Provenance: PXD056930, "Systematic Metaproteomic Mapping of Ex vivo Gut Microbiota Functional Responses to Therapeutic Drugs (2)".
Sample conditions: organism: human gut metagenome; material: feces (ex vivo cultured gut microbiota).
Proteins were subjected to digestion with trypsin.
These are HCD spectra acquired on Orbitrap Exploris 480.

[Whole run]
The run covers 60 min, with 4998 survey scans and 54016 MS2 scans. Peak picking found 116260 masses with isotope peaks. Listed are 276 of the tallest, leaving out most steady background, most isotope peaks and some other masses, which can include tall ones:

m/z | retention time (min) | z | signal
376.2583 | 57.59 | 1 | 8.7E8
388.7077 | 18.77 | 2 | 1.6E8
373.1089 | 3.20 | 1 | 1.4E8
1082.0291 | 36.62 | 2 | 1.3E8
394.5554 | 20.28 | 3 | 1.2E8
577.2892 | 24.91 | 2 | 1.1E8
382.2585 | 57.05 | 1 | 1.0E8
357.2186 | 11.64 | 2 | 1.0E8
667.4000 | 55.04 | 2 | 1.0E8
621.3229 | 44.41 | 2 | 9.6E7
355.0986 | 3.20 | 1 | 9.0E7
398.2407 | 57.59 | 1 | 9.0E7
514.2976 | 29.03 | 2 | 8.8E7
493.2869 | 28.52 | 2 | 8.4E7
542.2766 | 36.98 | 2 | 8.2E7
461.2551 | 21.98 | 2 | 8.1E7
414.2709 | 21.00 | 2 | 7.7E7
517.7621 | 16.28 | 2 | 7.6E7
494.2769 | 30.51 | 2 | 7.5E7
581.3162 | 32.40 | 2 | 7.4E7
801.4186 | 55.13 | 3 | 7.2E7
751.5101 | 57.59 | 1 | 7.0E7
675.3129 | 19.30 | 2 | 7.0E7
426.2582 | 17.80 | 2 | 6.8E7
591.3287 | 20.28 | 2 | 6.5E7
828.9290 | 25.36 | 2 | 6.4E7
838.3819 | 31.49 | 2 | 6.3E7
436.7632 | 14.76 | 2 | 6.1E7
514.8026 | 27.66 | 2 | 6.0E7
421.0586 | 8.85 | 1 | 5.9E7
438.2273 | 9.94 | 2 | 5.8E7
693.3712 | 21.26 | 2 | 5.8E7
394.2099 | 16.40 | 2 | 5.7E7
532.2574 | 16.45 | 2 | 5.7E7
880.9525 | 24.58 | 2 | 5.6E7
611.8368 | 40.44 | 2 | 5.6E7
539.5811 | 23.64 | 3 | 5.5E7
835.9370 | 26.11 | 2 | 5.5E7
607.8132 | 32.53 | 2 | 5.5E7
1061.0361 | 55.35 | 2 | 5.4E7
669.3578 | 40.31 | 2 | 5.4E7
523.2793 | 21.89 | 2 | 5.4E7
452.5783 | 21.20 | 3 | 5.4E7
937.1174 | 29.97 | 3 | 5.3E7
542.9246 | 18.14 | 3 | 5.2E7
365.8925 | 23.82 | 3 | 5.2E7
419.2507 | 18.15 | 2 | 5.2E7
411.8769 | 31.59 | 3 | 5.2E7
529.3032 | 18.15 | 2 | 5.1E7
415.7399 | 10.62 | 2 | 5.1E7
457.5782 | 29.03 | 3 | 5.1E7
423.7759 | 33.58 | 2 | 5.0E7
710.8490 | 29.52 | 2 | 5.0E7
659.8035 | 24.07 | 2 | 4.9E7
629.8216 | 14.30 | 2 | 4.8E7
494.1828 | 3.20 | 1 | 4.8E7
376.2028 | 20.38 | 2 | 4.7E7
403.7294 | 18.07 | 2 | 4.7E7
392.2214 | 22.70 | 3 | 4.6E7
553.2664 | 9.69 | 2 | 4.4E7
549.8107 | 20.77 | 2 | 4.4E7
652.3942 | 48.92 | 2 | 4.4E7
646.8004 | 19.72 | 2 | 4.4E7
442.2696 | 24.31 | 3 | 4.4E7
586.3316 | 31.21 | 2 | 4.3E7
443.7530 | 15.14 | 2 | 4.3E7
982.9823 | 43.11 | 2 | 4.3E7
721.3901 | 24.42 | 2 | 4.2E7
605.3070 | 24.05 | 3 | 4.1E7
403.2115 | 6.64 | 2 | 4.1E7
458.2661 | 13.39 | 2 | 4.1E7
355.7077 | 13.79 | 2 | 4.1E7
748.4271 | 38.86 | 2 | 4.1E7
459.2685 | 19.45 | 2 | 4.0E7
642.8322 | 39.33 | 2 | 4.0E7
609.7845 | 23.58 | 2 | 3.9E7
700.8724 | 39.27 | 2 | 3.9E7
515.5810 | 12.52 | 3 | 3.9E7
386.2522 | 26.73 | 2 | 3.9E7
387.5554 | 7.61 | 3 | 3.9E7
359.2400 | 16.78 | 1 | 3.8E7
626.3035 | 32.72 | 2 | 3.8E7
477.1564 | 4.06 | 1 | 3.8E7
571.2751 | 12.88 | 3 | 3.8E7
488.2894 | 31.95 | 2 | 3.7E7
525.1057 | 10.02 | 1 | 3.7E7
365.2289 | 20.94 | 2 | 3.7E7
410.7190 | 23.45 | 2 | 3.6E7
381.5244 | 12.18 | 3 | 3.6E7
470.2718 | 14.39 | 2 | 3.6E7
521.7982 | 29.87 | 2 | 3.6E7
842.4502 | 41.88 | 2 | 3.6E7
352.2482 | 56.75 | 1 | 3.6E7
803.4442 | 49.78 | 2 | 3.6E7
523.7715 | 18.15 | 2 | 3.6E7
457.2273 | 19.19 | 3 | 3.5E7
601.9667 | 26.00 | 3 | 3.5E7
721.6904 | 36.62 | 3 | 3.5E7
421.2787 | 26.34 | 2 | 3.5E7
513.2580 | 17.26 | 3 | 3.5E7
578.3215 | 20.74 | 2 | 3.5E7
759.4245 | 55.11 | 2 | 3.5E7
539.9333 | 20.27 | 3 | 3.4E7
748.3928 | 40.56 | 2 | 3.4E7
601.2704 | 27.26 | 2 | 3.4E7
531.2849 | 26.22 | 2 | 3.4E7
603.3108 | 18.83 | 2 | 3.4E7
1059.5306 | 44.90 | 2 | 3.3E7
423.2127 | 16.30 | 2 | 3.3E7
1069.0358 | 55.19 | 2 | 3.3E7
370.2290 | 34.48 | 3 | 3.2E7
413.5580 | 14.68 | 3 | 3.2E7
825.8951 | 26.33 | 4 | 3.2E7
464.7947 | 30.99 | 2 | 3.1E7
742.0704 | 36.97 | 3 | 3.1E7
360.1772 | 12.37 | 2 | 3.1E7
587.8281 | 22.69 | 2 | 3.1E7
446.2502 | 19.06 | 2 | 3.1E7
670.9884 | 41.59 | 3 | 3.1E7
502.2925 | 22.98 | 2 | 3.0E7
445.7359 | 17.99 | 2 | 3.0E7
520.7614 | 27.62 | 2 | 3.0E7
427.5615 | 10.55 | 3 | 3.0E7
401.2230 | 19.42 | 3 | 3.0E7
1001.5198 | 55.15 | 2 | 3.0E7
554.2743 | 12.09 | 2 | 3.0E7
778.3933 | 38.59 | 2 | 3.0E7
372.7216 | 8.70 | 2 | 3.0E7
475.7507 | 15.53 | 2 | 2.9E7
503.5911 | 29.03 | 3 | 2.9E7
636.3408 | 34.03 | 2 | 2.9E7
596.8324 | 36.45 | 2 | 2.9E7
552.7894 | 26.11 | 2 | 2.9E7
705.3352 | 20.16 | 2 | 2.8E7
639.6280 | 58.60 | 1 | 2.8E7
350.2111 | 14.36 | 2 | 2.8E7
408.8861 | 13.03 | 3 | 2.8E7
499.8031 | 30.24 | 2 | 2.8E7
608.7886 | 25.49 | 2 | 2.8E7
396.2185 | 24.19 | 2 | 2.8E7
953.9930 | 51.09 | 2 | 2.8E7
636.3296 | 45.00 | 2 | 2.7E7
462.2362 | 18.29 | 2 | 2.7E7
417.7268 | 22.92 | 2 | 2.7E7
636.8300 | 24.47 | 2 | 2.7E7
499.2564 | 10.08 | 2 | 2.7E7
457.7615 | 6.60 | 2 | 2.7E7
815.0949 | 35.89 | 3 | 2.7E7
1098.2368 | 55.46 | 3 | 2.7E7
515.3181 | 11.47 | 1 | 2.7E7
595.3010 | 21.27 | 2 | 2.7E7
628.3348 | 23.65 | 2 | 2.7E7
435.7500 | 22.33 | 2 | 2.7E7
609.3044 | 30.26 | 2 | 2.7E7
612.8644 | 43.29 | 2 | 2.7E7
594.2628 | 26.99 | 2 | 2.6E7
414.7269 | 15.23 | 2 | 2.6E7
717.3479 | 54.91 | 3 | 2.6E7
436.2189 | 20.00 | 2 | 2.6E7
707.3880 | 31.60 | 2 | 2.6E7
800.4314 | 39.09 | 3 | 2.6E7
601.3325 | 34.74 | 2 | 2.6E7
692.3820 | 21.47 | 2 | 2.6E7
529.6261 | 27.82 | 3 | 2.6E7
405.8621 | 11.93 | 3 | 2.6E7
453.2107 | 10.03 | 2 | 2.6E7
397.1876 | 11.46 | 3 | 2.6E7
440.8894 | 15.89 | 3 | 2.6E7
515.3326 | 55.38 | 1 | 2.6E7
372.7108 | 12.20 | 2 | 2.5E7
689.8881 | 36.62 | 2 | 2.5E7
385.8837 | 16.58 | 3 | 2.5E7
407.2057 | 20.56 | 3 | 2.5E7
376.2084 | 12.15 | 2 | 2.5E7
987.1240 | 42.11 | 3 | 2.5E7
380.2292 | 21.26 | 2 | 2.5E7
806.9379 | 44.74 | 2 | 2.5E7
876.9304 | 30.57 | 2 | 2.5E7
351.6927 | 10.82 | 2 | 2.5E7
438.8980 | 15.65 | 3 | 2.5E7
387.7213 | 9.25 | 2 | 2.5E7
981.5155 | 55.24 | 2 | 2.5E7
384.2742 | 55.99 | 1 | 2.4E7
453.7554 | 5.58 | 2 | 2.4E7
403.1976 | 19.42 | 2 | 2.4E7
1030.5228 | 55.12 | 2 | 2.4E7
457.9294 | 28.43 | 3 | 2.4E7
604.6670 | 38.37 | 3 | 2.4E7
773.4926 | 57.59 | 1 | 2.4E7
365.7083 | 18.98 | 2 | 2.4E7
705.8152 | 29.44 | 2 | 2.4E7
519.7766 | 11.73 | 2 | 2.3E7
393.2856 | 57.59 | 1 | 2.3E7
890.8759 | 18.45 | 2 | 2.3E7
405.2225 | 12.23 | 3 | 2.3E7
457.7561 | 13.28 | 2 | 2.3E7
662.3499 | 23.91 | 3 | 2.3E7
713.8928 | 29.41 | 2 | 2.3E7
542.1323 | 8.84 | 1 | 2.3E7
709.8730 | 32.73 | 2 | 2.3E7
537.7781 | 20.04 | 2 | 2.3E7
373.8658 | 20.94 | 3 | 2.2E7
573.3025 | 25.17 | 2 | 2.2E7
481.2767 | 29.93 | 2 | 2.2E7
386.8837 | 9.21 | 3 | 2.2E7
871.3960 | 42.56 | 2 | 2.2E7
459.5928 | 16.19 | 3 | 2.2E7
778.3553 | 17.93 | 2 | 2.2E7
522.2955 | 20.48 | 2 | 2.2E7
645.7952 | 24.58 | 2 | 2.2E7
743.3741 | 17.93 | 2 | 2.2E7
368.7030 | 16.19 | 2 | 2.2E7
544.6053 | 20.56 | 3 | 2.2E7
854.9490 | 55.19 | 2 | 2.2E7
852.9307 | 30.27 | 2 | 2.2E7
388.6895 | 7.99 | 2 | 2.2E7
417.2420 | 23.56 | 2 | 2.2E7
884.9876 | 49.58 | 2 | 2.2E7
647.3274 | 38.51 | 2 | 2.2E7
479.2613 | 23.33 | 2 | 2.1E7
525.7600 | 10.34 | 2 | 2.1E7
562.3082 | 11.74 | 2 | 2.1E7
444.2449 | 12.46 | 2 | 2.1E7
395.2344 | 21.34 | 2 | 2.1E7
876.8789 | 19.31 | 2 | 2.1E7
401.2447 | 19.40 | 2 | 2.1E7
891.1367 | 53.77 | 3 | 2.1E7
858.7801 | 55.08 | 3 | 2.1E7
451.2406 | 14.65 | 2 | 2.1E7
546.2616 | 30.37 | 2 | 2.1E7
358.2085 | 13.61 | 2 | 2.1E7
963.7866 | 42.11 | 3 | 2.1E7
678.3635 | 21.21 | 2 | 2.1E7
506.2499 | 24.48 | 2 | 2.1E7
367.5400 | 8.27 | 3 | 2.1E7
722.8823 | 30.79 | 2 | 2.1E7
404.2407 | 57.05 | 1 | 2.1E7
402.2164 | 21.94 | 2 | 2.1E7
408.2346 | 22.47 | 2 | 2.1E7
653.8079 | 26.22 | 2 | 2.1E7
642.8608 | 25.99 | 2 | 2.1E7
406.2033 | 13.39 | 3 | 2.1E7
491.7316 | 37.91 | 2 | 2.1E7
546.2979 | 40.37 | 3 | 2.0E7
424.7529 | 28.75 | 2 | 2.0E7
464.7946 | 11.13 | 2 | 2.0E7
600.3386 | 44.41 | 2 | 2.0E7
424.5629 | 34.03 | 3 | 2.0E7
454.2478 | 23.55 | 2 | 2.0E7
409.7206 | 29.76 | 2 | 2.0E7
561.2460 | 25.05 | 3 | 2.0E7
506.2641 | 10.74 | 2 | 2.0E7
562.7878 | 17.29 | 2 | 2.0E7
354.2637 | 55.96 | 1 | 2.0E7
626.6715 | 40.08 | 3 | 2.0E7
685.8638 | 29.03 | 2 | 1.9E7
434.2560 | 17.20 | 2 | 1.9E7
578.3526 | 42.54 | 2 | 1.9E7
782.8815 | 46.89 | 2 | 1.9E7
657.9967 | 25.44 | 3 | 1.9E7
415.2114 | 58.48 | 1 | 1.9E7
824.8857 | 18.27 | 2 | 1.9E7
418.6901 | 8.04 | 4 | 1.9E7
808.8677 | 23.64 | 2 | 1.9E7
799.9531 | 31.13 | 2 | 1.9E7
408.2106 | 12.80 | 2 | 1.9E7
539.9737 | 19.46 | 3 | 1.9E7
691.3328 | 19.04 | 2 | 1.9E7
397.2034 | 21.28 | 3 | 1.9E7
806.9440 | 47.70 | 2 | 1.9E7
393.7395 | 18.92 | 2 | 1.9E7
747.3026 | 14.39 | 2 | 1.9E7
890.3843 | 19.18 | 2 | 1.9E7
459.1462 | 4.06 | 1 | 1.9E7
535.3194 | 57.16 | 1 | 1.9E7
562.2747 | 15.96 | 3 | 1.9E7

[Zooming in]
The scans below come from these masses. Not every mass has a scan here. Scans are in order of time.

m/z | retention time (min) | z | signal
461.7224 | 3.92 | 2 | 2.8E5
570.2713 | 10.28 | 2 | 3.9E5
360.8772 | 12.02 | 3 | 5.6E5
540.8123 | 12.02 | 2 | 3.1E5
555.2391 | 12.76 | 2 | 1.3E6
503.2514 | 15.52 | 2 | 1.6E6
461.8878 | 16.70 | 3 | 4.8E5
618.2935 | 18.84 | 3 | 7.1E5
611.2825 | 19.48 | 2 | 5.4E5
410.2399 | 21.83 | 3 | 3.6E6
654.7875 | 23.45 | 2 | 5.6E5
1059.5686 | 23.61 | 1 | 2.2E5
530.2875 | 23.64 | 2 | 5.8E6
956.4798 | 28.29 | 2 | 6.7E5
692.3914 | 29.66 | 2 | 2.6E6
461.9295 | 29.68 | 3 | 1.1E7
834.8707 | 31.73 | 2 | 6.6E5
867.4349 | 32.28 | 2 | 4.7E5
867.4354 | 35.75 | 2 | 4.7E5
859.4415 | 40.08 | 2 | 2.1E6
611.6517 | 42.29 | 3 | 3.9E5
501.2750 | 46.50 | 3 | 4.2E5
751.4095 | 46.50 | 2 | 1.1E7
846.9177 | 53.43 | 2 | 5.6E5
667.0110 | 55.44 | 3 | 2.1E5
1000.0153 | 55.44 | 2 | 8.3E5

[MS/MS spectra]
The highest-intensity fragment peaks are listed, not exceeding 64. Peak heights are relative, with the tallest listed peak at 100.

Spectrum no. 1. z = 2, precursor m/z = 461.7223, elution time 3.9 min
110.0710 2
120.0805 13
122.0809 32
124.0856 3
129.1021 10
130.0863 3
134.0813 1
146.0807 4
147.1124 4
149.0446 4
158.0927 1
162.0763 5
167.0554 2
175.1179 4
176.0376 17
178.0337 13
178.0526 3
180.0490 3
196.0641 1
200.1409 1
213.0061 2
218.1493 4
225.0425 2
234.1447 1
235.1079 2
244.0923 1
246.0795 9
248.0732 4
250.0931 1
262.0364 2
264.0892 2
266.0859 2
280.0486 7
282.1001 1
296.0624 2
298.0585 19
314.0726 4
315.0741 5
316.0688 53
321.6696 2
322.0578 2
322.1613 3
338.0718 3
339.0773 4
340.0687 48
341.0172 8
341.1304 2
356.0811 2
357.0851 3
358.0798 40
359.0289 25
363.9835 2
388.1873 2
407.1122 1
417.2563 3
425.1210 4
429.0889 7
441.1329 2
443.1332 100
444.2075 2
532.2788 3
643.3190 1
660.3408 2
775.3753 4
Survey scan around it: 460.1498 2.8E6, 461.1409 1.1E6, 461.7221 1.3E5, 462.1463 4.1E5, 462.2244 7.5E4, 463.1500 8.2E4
Fragment assignments:
175.1179	y(1)
417.2563	y(3)
532.2788	y(4)
660.3408	y(5)
775.3753	y(6)
388.1873	y(6)(2+)
158.0927	y(1)-NH3
643.3190	y(5)-NH3
321.6696	y(5)-H2O(2+)
322.1613	y(5)-NH3(2+)
235.1079	a(2)
120.0805	imm F
What it could be: {"FDQDKNR": "favoured"}

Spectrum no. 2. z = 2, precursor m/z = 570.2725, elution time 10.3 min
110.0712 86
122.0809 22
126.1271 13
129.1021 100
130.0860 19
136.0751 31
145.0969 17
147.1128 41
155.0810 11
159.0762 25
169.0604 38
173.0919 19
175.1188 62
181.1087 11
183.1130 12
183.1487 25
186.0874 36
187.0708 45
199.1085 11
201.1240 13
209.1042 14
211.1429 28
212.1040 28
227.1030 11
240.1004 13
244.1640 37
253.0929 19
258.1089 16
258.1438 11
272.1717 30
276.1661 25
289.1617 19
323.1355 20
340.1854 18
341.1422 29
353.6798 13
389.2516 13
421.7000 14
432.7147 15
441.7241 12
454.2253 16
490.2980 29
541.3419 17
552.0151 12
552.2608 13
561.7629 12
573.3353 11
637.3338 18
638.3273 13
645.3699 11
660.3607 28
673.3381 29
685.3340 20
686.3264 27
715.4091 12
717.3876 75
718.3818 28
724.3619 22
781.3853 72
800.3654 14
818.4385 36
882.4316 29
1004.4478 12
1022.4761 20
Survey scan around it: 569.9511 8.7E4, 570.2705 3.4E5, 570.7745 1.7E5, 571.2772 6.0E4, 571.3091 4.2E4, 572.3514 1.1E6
Fragment assignments:
175.1188	y(1)
276.1661	y(2)
389.2516	y(3)
490.2980	y(4)
637.3338	y(5)
724.3619	y(6)
781.3853	y(7)
882.4316	y(8)
441.7241	y(8)(2+)
187.0708	b(2)
258.1089	b(3)
573.3353	y(5)-CH4SO
353.6798	y(6)-H2O(2+)
717.3876	y(7)-CH4SO
818.4385	y(8)-CH4SO
432.7147	y(8)-H2O(2+)
169.0604	b(2)-H2O
240.1004	b(3)-H2O
341.1422	b(4)-H2O
159.0762	a(2)
561.7629	precursor-NH3(2+)
What it could be: {"EGATGSM(+15.99)TLTR": "secure"}

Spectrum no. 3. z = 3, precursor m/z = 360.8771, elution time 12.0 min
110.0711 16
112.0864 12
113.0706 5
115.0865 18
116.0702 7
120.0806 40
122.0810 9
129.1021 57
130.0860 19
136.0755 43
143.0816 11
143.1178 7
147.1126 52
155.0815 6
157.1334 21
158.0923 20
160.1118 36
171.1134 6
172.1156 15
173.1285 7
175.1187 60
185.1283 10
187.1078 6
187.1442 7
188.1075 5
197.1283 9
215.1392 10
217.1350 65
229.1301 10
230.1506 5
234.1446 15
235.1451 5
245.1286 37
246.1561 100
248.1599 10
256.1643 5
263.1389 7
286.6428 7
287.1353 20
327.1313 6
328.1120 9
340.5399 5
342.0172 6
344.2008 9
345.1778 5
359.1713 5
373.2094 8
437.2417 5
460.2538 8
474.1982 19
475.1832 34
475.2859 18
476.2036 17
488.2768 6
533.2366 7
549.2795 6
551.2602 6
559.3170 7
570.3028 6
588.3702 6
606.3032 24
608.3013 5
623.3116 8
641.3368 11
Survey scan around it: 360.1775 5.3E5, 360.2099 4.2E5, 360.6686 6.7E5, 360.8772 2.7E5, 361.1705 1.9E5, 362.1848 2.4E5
Fragment assignments:
147.1126	y(1)
570.3028	y(5)
641.3368	y(6)
185.1283	b(2)
256.1643	b(3)
129.1021	y(1)-H2O
130.0860	y(1)-NH3
345.1778	y(3)-NH3
157.1334	a(2)
110.0711	imm H
What it could be: {"LAAALAAHSQK": "uncertain"}

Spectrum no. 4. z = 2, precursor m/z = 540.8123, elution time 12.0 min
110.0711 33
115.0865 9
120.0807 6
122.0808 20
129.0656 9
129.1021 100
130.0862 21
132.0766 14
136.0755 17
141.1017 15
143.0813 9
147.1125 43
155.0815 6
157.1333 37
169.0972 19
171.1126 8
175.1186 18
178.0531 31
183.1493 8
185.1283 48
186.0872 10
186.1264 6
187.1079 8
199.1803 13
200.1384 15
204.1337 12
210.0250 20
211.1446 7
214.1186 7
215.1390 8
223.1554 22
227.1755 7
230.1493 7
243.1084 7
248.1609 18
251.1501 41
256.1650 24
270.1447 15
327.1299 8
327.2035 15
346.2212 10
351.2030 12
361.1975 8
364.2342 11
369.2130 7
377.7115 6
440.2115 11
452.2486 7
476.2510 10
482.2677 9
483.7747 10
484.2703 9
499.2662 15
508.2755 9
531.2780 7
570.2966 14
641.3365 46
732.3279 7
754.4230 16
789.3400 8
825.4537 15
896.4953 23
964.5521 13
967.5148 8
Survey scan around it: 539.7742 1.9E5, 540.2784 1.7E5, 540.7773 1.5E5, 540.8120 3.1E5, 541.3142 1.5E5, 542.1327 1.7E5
Fragment assignments:
147.1125	y(1)
499.2662	y(4)
570.2966	y(5)
641.3365	y(6)
754.4230	y(7)
377.7115	y(7)(2+)
825.4537	y(8)
896.4953	y(9)
967.5148	y(10)
484.2703	y(10)(2+)
185.1283	b(2)
256.1650	b(3)
327.2035	b(4)
129.1021	y(1)-H2O
130.0862	y(1)-NH3
351.2030	b(8)-H2O(2+)
157.1333	a(2)
214.1186	int(AAA)
110.0711	imm H
What it could be: {"LAAALAAHSQK": "secure"}

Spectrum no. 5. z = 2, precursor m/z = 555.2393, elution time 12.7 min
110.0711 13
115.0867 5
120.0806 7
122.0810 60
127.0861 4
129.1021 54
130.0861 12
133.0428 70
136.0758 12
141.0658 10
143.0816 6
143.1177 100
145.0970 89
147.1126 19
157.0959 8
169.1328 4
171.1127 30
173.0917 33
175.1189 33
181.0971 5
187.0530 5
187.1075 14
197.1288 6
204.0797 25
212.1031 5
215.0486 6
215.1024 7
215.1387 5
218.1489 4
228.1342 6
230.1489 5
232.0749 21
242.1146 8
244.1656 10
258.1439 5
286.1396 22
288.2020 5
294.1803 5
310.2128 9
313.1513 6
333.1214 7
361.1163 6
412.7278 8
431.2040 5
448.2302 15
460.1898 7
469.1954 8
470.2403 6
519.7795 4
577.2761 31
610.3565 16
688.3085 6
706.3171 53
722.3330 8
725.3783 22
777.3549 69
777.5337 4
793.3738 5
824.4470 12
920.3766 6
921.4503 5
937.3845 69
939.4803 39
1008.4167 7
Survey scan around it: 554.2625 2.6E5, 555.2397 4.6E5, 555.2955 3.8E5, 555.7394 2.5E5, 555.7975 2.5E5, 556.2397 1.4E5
Fragment assignments:
175.1189	y(1)
288.2020	y(2)
448.2302	y(3)
577.2761	y(4)
706.3171	y(5)
777.3549	y(6)
937.3845	y(7)
469.1954	y(7)(2+)
1008.4167	y(8)
173.0917	b(2)
333.1214	b(3)
431.2040	y(3)-NH3
688.3085	y(5)-H2O
460.1898	y(7)-H2O(2+)
145.0970	a(2)
361.1163	int(C(+57.02)AE)
133.0428	imm C(cam)
What it could be: {"TAC(+57.02)AEEC(+57.02)IR": "secure"}

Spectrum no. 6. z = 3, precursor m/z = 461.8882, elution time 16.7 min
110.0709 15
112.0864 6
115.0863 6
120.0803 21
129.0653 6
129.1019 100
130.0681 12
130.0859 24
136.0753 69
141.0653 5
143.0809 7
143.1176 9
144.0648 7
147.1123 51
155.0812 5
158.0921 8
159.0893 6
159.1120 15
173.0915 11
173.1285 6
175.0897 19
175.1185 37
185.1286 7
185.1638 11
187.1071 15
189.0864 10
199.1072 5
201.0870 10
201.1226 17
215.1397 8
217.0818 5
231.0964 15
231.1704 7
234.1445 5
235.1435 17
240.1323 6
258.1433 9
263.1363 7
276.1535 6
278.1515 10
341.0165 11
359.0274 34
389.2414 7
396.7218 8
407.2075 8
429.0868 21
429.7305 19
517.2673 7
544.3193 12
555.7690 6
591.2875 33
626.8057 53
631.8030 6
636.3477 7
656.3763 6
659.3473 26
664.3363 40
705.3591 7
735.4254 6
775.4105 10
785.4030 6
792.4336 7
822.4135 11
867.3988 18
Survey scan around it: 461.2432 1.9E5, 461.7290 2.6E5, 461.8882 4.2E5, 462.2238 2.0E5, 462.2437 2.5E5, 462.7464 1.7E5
Fragment assignments:
175.1185	y(1)
407.2075	y(3)
867.3988	y(7)
555.7690	y(9)(2+)
591.2875	y(10)(2+)
626.8057	y(11)(2+)
158.0921	y(1)-NH3
175.0897	a(2)
112.0864	imm R-NH3
136.0753	imm Y
What it could be: {"MAASRPYAETMR": "probable"}

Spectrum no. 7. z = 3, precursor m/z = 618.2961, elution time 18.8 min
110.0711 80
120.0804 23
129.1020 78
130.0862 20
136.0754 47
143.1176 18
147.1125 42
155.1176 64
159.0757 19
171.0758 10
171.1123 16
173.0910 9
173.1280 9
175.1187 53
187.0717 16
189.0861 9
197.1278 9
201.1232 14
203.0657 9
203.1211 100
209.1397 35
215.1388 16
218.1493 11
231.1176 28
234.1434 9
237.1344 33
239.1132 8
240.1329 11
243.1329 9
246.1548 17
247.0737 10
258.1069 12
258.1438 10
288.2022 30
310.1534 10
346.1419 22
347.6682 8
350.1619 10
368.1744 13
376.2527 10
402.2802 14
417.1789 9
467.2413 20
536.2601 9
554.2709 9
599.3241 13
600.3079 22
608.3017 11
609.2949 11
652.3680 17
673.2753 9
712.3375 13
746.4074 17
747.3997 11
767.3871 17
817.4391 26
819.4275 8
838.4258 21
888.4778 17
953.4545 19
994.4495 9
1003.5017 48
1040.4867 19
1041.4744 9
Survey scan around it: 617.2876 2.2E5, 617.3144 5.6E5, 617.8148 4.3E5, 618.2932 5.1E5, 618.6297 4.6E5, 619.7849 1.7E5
Fragment assignments:
147.1125	y(1)
376.2527	y(3)
652.3680	y(5)
767.3871	y(6)
838.4258	y(7)
953.4545	y(8)
1040.4867	y(9)
237.1344	b(2)
368.1744	b(3)
467.2413	b(4)
554.2709	b(5)
712.3375	b(7)
129.1020	y(1)-H2O
130.0862	y(1)-NH3
350.1619	b(3)-H2O
536.2601	b(5)-H2O
347.6682	b(7)-H2O(2+)
209.1397	a(2)
110.0711	imm H
120.0804	imm F
What it could be: {"HVMVSTGTSDADFEKTK": "secure"}

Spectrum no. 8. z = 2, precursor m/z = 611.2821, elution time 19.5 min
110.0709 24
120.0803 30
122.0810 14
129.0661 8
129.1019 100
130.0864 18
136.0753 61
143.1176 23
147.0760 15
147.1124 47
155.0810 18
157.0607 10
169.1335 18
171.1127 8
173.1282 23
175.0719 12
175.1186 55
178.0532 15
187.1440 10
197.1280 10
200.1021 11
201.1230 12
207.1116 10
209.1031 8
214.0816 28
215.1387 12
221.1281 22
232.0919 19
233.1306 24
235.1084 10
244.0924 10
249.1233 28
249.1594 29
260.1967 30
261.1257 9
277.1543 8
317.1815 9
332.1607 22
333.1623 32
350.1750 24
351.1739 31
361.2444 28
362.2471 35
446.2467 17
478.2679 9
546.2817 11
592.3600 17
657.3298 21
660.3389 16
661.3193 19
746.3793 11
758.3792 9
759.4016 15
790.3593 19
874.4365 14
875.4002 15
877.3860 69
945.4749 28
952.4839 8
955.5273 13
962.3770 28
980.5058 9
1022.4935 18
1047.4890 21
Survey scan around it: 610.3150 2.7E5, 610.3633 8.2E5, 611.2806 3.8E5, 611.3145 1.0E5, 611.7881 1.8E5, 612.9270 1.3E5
Fragment assignments:
175.1186	y(1)
546.2817	y(4)
661.3193	y(5)
790.3593	y(6)
877.3860	y(7)
1047.4890	y(9)
175.0719	b(2)
232.0919	b(3)
157.0607	b(2)-H2O
214.0816	b(3)-H2O
147.0760	a(2)
What it could be: {"SSGLSEDEIER": "secure"}

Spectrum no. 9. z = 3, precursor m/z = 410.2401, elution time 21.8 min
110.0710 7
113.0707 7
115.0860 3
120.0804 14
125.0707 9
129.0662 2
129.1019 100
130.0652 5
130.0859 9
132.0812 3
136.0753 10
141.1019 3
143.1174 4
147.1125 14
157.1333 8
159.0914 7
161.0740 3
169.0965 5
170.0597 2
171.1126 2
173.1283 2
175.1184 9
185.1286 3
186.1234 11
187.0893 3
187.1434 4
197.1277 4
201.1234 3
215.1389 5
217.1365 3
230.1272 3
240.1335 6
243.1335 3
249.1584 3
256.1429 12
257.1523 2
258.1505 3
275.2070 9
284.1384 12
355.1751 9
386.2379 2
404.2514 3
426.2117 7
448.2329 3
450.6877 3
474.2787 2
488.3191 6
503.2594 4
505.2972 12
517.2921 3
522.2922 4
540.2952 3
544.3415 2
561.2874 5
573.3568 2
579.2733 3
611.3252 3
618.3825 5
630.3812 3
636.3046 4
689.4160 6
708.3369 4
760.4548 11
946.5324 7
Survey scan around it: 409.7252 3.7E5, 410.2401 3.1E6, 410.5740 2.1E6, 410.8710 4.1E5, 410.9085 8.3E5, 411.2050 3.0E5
Fragment assignments:
147.1125	y(1)
275.2070	y(2)
404.2514	y(3)
505.2972	y(4)
618.3825	y(5)
689.4160	y(6)
760.4548	y(7)
946.5324	y(8)
522.2922	y(9)(2+)
186.1234	b(2)
540.2952	b(5)
611.3252	b(6)
129.1019	y(1)-H2O
130.0859	y(1)-NH3
386.2379	y(3)-H2O
169.0965	b(2)-NH3
355.1751	int(PWA)
426.2117	int(PWAA)
159.0914	imm W
What it could be: {"GKPWAALTEKK": "secure"}

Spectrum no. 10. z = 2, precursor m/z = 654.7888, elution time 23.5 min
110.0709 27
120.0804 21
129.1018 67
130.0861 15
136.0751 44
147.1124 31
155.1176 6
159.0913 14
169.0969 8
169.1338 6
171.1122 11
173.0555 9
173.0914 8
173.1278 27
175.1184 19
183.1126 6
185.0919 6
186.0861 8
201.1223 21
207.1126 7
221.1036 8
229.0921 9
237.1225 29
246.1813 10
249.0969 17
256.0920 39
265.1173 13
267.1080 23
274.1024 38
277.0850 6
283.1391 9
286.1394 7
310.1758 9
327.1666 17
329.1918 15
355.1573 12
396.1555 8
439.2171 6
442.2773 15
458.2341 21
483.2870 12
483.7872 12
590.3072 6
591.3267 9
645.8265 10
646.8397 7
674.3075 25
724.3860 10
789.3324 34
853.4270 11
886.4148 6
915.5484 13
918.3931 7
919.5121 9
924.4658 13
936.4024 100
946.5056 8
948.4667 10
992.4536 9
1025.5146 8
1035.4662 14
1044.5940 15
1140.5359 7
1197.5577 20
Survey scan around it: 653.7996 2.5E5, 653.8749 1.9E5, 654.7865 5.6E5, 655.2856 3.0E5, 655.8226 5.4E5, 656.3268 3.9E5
Fragment assignments:
175.1184	y(1)
329.1918	y(3)
458.2341	y(4)
674.3075	y(6)
789.3324	y(7)
936.4024	y(8)
1035.4662	y(9)
173.0555	b(2)
274.1024	b(3)
918.3931	y(8)-H2O
256.0920	b(3)-H2O
355.1573	b(4)-H2O
120.0804	imm F
What it could be: {"GDTVFDTDEGPR": "secure"}

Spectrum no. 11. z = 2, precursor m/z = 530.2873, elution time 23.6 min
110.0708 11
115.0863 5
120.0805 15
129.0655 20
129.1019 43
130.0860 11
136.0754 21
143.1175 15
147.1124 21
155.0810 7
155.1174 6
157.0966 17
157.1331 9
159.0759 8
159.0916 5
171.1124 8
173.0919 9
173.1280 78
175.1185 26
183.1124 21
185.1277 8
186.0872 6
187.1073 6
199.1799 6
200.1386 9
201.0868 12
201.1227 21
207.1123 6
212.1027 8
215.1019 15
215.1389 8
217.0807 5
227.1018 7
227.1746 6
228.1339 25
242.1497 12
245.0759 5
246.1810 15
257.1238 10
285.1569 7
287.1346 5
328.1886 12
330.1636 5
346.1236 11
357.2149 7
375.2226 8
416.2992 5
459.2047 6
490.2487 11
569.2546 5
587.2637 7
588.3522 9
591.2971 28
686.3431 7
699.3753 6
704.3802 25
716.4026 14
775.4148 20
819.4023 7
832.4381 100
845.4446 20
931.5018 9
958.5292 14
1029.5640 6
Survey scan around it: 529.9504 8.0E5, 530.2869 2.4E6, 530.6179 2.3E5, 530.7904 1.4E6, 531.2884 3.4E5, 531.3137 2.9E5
Fragment assignments:
147.1124	y(1)
246.1810	y(2)
375.2226	y(3)
490.2487	y(4)
591.2971	y(5)
704.3802	y(6)
775.4148	y(7)
832.4381	y(8)
931.5018	y(9)
129.0655	b(2)
228.1339	b(3)
285.1569	b(4)
129.1019	y(1)-H2O
130.0860	y(1)-NH3
357.2149	y(3)-H2O
200.1386	a(3)
242.1497	int(GAL)
330.1636	int(LTD)
346.1236	int(TDE)
459.2047	int(LTDE)
What it could be: {"GAVGALTDEVK": "secure"}

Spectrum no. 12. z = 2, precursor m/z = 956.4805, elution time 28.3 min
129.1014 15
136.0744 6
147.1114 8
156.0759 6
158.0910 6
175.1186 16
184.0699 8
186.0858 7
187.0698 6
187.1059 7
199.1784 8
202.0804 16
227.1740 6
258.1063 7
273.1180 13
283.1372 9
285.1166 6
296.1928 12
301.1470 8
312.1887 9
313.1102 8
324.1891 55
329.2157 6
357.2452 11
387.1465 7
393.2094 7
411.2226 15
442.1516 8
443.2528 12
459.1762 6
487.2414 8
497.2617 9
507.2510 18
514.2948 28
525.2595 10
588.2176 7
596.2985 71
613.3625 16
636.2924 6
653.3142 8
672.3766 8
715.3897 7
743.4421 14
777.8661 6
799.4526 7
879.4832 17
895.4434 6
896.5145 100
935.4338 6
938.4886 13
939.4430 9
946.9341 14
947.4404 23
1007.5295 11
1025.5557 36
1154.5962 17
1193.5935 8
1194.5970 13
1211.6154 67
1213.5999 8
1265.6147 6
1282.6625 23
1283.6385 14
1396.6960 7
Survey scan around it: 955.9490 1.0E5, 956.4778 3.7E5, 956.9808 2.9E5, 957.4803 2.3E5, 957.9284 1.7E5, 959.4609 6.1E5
Fragment assignments: -
What it could be: no confident match

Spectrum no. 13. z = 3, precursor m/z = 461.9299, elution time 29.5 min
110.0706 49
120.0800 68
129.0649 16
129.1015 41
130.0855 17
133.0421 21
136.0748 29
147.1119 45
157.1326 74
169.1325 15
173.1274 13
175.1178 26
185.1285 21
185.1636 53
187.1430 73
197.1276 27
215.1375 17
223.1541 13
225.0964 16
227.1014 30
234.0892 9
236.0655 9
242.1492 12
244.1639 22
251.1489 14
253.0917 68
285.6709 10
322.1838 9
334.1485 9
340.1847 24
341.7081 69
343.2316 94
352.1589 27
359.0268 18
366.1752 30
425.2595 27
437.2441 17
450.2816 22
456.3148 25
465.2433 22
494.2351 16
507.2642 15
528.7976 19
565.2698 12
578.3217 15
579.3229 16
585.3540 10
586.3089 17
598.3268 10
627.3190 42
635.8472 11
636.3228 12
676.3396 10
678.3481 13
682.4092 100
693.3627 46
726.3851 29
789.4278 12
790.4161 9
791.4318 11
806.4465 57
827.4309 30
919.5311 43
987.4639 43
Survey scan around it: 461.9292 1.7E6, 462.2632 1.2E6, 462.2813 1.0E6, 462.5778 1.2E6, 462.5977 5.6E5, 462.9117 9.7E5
Fragment assignments:
147.1119	y(1)
450.2816	y(3)
579.3229	y(4)
693.3627	y(5)
806.4465	y(6)
919.5311	y(7)
528.7976	y(8)(2+)
586.3089	y(9)(2+)
635.8472	y(10)(2+)
465.2433	b(4)
578.3217	b(5)
129.1015	y(1)-H2O
130.0855	y(1)-NH3
676.3396	y(5)-NH3
789.4278	y(6)-NH3
185.1636	a(2)
352.1589	int(VDH)
366.1752	int(DHL)
110.0706	imm H
120.0800	imm F
What it could be: {"LVDHLINEFRK": "secure"}
Another precursor seems to contribute: ALTIC(+57.02)TVSDHIR (3+), giving y(1) 175.1178, b(2) 185.1285, y(3) 425.2595, y(5) 627.3190, y(6) 726.3851, y(7) 827.4309, y(8) 987.4639

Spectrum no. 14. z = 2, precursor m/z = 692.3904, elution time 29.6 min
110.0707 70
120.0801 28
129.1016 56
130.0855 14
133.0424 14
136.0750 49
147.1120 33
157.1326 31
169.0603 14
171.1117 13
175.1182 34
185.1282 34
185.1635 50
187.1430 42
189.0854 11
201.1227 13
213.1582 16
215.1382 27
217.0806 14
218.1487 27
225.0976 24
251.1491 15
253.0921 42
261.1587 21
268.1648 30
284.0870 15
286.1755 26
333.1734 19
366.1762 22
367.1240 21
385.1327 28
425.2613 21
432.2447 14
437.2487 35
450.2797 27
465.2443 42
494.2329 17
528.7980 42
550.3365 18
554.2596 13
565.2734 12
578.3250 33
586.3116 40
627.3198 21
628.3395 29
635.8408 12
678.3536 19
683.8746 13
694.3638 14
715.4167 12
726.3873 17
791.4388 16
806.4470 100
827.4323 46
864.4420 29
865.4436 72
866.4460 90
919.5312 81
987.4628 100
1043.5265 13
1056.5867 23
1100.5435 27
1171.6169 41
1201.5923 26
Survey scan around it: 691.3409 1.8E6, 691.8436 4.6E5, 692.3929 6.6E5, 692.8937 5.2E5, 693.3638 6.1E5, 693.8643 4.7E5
The same neutral mass as scan 13, in a different charge state and at about the same time. Recurring here: that scan's b(5), y(1), y(3), y(6), y(7), y(8)(2+), y(9)(2+) and y(10)(2+).
Fragment assignments:
147.1120	y(1)
450.2797	y(3)
806.4470	y(6)
919.5312	y(7)
1056.5867	y(8)
528.7980	y(8)(2+)
1171.6169	y(9)
586.3116	y(9)(2+)
635.8408	y(10)(2+)
213.1582	b(2)
465.2443	b(4)
578.3250	b(5)
129.1016	y(1)-H2O
130.0855	y(1)-NH3
185.1635	a(2)
437.2487	a(4)
683.8746	precursor-NH3(2+)
366.1762	int(DHL)
110.0707	imm H
120.0801	imm F
What it could be: {"LVDHLINEFRK": "secure"}
Another precursor seems to contribute: ALTIC(+57.02)TVSDHIR (2+), giving y(1) 175.1182, b(2) 185.1282, b(3) 286.1755, y(3) 425.2613, y(5) 627.3198, y(6) 726.3873, y(7) 827.4323, y(8) 987.4628, y(9) 1100.5435, y(10) 1201.5923

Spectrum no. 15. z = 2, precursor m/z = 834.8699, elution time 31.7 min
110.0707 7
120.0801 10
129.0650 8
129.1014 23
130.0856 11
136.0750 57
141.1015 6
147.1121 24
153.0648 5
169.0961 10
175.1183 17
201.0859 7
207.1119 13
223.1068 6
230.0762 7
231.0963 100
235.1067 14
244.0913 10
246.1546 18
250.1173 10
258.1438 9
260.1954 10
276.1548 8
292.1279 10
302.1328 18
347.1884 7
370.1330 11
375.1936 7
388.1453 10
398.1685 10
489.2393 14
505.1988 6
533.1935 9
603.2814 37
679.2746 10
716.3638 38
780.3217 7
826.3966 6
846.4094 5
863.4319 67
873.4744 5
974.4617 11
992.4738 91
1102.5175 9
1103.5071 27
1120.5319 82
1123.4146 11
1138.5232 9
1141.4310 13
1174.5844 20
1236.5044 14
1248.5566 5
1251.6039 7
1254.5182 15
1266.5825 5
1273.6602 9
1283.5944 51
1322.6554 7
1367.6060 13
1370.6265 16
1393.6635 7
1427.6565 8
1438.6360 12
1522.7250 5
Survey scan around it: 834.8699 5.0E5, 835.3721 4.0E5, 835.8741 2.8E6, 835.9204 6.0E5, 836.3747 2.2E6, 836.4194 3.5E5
Fragment assignments:
231.0963	y(2)
302.1328	y(3)
679.2746	b(6)
780.3217	b(7)
1141.4310	b(11)
1254.5182	b(12)
1367.6060	b(13)
1438.6360	b(14)
1123.4146	b(11)-H2O
1236.5044	b(12)-H2O
258.1438	int(GSL)
292.1279	int(GSF)
398.1685	int(SFY)
110.0707	imm H
120.0801	imm F
136.0750	imm Y
What it could be: {"SGSFYHTC(+57.02)GGSLIAPD": "probable"}

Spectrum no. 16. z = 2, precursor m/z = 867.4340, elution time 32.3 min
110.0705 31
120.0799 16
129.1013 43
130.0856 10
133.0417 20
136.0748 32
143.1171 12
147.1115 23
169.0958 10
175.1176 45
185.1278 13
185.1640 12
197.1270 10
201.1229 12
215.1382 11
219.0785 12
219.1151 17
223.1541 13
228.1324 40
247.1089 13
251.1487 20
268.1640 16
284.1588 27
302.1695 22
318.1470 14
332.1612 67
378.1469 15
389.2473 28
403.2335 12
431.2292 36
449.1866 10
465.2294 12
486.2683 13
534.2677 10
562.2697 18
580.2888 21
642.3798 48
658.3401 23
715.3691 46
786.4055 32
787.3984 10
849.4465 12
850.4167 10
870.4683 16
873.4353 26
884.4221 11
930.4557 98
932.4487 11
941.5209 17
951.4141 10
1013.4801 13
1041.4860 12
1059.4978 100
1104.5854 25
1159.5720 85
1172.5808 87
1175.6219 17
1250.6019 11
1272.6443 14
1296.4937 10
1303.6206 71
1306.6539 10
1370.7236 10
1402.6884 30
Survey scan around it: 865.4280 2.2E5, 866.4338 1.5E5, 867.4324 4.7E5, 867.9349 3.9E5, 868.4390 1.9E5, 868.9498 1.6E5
Fragment assignments:
175.1176	y(1)
389.2473	y(3)
658.3401	y(6)
715.3691	y(7)
786.4055	y(8)
873.4353	y(9)
930.4557	y(10)
1059.4978	y(11)
1172.5808	y(12)
1303.6206	y(13)
1402.6884	y(14)
185.1278	b(2)
332.1612	b(3)
431.2292	b(4)
562.2697	b(5)
486.2683	y(4)-H2O
1041.4860	y(11)-H2O
268.1640	b(3)-CH4SO
403.2335	a(4)
197.1270	int(TI-H2O)
215.1382	int(TI)
219.0785	int(AM(+15.99))
219.1151	int(M(+15.99)V-CO)
247.1089	int(M(+15.99)V)
318.1470	int(AM(+15.99)V)
378.1469	int(M(+15.99)VM)
449.1866	int(AM(+15.99)VM)
What it could be: {"LAM(+15.99)VMLEGSAGPGDTIR": "secure"}

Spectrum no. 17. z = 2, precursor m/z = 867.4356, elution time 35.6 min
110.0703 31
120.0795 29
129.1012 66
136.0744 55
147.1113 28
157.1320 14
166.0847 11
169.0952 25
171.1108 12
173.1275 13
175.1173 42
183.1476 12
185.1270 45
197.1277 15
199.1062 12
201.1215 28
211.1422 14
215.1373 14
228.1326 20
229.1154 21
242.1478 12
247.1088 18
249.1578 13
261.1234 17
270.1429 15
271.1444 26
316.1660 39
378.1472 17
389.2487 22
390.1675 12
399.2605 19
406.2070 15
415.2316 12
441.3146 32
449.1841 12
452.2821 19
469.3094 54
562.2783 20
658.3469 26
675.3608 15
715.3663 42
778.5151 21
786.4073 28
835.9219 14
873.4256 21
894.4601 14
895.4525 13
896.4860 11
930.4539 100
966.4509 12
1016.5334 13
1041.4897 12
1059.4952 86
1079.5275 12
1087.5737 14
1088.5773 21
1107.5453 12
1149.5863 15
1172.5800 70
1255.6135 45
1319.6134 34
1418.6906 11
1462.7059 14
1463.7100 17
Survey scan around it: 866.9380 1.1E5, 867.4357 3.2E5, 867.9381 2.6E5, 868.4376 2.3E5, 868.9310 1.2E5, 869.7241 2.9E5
The same precursor as scan 16, but 3 min later. A modification may sit on another residue here, which would move the fragments between the two sites. Recurring here: that scan's y(3), y(6), y(7), y(8), y(9), y(10), y(11) and y(12).
Fragment assignments:
175.1173	y(1)
389.2487	y(3)
658.3469	y(6)
715.3663	y(7)
786.4073	y(8)
873.4256	y(9)
930.4539	y(10)
1059.4952	y(11)
1172.5800	y(12)
1319.6134	y(13)
1418.6906	y(14)
185.1270	b(2)
316.1660	b(3)
415.2316	b(4)
1041.4897	y(11)-H2O
1255.6135	y(13)-CH4SO
157.1320	a(2)
197.1277	int(TI-H2O)
215.1373	int(TI)
247.1088	int(VM(+15.99))
261.1234	int(M(+15.99)L)
378.1472	int(MVM(+15.99))
390.1675	int(M(+15.99)LE)
449.1841	int(AMVM(+15.99))
What it could be: {"LAMVM(+15.99)LEGSAGPGDTIR": "secure"}

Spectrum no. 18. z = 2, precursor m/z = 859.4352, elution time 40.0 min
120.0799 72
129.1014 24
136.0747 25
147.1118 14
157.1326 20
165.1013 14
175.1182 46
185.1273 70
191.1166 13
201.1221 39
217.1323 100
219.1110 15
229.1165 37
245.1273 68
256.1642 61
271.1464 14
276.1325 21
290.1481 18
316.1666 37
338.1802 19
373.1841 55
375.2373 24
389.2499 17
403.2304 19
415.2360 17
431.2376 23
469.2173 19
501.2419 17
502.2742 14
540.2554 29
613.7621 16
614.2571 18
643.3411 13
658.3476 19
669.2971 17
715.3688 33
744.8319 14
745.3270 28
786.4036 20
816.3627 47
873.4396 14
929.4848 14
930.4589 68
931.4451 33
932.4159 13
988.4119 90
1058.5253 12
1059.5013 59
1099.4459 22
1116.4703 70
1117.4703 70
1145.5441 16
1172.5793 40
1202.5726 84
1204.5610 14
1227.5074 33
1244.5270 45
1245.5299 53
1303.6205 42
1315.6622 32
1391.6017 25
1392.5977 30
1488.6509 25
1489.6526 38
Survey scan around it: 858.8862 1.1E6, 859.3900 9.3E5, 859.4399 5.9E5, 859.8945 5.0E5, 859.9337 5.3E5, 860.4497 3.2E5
Against scan 16, this peptide measures about 16.00 Da lighter. Recurring here: that scan's y(6), y(7), y(8), y(9), y(10), y(11), y(12) and y(13). Shifted by that mass: scan 16's b(3) to 316.1666, b(4) to 415.2360.
Fragment assignments:
175.1182	y(1)
389.2499	y(3)
658.3476	y(6)
715.3688	y(7)
786.4036	y(8)
873.4396	y(9)
930.4589	y(10)
1059.5013	y(11)
1172.5793	y(12)
1303.6205	y(13)
185.1273	b(2)
316.1666	b(3)
415.2360	b(4)
157.1326	a(2)
What it could be: {"LAMVMLEGSAGPGDTIR": "secure"}
Another precursor seems to contribute: VEPFQQGDFEAMYR (2+), giving b(2) 229.1165, y(2) 338.1802, y(3) 469.2173, y(4) 540.2554, y(5) 669.2971, y(6) 816.3627, y(8) 988.4119, y(9) 1116.4703, y(10) 1244.5270, y(11) 1391.6017, y(12) 1488.6509

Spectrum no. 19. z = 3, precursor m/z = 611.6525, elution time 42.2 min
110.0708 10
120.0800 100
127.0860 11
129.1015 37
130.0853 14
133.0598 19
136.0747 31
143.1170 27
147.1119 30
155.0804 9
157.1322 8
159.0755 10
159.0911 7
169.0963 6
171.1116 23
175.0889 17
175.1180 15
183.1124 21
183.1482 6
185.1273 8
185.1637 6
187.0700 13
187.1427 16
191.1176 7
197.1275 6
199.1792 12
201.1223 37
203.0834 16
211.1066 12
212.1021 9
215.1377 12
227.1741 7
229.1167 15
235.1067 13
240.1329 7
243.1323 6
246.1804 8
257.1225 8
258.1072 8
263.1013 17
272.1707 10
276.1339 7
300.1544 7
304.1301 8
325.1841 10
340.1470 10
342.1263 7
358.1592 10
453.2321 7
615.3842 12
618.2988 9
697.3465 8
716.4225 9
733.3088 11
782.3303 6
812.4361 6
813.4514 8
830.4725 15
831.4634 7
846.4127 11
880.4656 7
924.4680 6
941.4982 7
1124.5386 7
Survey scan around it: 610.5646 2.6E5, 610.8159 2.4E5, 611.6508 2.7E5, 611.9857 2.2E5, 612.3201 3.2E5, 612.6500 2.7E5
Fragment assignments:
147.1119	y(1)
246.1804	y(2)
615.3842	y(6)
716.4225	y(7)
830.4725	y(8)
229.1167	b(2)
358.1592	b(3)
129.1015	y(1)-H2O
130.0853	y(1)-NH3
813.4514	y(8)-NH3
941.4982	y(9)-NH3
211.1066	b(2)-H2O
340.1470	b(3)-H2O
453.2321	b(4)-H2O
201.1223	a(2)
257.1225	int(GAQ)
258.1072	int(ADA)
300.1544	int(LAD)
120.0800	imm F
What it could be: {"EVELADAFQNTGAQLVK": "probable"}

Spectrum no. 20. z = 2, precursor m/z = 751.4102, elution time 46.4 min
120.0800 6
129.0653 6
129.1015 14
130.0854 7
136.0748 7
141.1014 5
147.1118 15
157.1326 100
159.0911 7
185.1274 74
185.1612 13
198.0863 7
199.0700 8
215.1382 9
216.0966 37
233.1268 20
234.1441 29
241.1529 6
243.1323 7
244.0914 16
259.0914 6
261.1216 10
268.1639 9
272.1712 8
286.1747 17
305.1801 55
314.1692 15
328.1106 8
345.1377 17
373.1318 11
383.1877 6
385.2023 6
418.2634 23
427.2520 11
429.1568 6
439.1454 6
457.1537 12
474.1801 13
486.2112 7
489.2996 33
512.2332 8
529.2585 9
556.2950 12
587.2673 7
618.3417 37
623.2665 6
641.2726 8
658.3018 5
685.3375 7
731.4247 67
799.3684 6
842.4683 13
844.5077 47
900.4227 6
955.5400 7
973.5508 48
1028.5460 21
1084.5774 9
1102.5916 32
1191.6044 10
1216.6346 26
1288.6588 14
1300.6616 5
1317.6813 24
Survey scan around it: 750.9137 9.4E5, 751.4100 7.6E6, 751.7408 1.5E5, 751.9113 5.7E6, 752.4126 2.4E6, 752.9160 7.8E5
Fragment assignments:
147.1118	y(1)
234.1441	y(2)
305.1801	y(3)
418.2634	y(4)
489.2996	y(5)
618.3417	y(6)
731.4247	y(7)
844.5077	y(8)
973.5508	y(9)
1102.5916	y(10)
1216.6346	y(11)
1317.6813	y(12)
185.1274	b(2)
286.1747	b(3)
529.2585	b(5)
658.3018	b(6)
129.1015	y(1)-H2O
130.0854	y(1)-NH3
955.5400	y(9)-H2O
1084.5774	y(10)-H2O
1300.6616	y(12)-NH3
268.1639	b(3)-H2O
383.1877	b(4)-NH3
512.2332	b(5)-NH3
641.2726	b(6)-NH3
157.1326	a(2)
198.0863	int(TN-H2O)
215.1382	int(LT)
216.0966	int(TN)
243.1323	int(EI)
244.0914	int(NE)
259.0914	int(EE)
314.1692	int(LEA)
345.1377	int(TNE)
373.1318	int(NEE)
427.2520	int(ILEA)
474.1801	int(TNEE)
What it could be: {"ALTNEEILEAIASK": "secure"}
Another precursor seems to contribute: VIPYWNETILPR (2+), giving y(2) 272.1712, y(7) 842.4683, y(8) 1028.5460, y(9) 1191.6044, y(10) 1288.6588

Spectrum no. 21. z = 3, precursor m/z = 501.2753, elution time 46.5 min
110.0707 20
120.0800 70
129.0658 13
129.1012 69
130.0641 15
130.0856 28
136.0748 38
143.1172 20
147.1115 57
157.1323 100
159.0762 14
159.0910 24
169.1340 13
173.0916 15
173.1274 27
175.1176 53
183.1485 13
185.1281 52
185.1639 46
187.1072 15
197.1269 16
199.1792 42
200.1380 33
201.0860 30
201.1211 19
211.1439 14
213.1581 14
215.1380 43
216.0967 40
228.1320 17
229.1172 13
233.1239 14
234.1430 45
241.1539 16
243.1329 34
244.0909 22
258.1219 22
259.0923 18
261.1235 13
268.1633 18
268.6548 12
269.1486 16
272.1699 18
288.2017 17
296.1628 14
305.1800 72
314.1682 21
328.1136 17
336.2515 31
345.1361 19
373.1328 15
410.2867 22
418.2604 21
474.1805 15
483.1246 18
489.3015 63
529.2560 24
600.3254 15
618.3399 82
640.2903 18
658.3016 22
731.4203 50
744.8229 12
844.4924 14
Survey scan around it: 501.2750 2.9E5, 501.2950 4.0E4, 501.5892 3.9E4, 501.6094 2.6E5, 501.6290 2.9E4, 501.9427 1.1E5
The same neutral mass as scan 20, at another charge and at about the same time. Shared peaks include that scan's y(1), y(2), y(3), y(4), y(5), y(6), y(7) and y(8).
Fragment assignments:
147.1115	y(1)
234.1430	y(2)
305.1800	y(3)
418.2604	y(4)
489.3015	y(5)
618.3399	y(6)
731.4203	y(7)
844.4924	y(8)
185.1281	b(2)
529.2560	b(5)
658.3016	b(6)
129.1012	y(1)-H2O
130.0856	y(1)-NH3
201.1211	y(4)-NH3(2+)
600.3254	y(6)-H2O
268.1633	b(3)-H2O
640.2903	b(6)-H2O
157.1323	a(2)
314.1682	int(LEA)
345.1361	int(TNE)
373.1328	int(NEE)
474.1805	int(TNEE)
What it could be: {"ALTNEEILEAIASK": "secure"}

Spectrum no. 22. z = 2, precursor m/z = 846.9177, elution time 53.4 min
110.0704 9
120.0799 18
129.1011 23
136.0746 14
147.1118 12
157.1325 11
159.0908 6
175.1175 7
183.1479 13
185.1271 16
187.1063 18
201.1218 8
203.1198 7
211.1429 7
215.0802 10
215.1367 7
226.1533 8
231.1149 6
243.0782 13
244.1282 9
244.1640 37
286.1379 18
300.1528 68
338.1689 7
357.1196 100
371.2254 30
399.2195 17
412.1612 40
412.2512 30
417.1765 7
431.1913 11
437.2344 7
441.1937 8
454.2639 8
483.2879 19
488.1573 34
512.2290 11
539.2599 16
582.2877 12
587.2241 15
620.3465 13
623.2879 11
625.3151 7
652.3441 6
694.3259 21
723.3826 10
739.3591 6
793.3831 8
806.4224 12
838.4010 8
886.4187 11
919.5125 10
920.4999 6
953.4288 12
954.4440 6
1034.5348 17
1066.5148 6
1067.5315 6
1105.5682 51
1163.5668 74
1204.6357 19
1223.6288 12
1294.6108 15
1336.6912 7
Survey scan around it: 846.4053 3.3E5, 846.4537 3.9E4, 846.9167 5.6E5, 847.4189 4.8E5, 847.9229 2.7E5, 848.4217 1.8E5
Fragment assignments:
147.1118	y(1)
539.2599	y(4)
652.3441	y(5)
723.3826	y(6)
838.4010	y(7)
953.4288	y(8)
1066.5148	y(9)
1163.5668	y(10)
582.2877	y(10)(2+)
1294.6108	y(11)
185.1271	b(2)
300.1528	b(3)
399.2195	b(4)
129.1011	y(1)-H2O
157.1325	a(2)
371.2254	a(4)
286.1379	int(ADV)
417.1765	int(ADVM)
441.1937	int(PIDD)
512.2290	int(PIDDA)
625.3151	int(PIDDAI)
120.0799	imm F
What it could be: {"LADVMPIDDAINFMK": "secure"}

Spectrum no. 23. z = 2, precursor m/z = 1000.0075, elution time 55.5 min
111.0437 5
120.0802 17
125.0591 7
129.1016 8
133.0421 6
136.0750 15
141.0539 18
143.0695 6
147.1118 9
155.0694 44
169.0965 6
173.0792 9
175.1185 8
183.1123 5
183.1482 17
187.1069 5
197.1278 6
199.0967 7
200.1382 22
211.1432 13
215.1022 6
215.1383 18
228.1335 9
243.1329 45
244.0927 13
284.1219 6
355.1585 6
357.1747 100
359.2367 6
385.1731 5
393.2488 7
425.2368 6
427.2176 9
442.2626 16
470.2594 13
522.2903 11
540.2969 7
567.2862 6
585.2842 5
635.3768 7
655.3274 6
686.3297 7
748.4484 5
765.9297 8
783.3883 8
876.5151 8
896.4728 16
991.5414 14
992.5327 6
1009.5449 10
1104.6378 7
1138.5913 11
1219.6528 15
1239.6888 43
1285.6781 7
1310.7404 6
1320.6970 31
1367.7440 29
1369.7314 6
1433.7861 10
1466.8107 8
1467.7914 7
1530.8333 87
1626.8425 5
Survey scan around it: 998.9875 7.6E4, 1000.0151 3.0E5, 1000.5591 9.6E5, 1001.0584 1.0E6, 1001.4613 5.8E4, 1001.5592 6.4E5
Fragment assignments:
175.1185	y(1)
359.2367	y(3)
522.2903	y(9)(2+)
1239.6888	y(11)
1310.7404	y(12)
1367.7440	y(13)
1466.8107	y(14)
1626.8425	y(15)
215.1022	b(2)
284.1219	b(3)-H2O
355.1585	b(4)-H2O
187.1069	a(2)
133.0421	imm C(cam)
What it could be: {"DVSAC(+57.02)VGAPVEVLIDDLAR": "secure"}
Another precursor seems to contribute: LENLPITDIDQLIEFVK (2+), giving y(1) 147.1118, b(2) 243.1329, b(3) 357.1747, y(3) 393.2488, b(4) 470.2594, y(5) 635.3768, y(7) 876.5151, b(8) 896.4728, y(8) 991.5414, y(10) 1219.6528, y(11) 1320.6970, y(12) 1433.7861, y(13) 1530.8333

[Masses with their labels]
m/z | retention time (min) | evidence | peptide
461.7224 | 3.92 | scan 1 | FDQDKNR (uncertain)
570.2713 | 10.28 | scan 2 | EGATGSM(+15.99)TLTR
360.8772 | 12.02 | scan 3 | LAAALAAHSQK (uncertain)
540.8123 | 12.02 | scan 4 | LAAALAAHSQK
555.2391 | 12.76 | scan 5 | TAC(+57.02)AEEC(+57.02)IR
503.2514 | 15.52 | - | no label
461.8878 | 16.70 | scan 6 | MAASRPYAETMR
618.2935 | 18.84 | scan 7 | HVMVSTGTSDADFEKTK
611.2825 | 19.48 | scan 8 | SSGLSEDEIER
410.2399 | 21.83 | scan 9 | GKPWAALTEKK
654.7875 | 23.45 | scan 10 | GDTVFDTDEGPR
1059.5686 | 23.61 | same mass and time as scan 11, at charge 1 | GAVGALTDEVK
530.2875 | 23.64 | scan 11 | GAVGALTDEVK
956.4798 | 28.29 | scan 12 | no label
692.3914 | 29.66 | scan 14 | LVDHLINEFRK
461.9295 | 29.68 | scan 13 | LVDHLINEFRK
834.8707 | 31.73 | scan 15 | SGSFYHTC(+57.02)GGSLIAPD
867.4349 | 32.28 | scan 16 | LAM(+15.99)VMLEGSAGPGDTIR
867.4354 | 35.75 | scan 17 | LAMVM(+15.99)LEGSAGPGDTIR
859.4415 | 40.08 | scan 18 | LAMVMLEGSAGPGDTIR
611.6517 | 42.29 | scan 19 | EVELADAFQNTGAQLVK
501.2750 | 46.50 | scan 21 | ALTNEEILEAIASK
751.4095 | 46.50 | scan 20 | ALTNEEILEAIASK
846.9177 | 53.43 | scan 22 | LADVMPIDDAINFMK
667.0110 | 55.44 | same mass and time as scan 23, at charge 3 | DVSAC(+57.02)VGAPVEVLIDDLAR
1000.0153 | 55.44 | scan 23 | DVSAC(+57.02)VGAPVEVLIDDLAR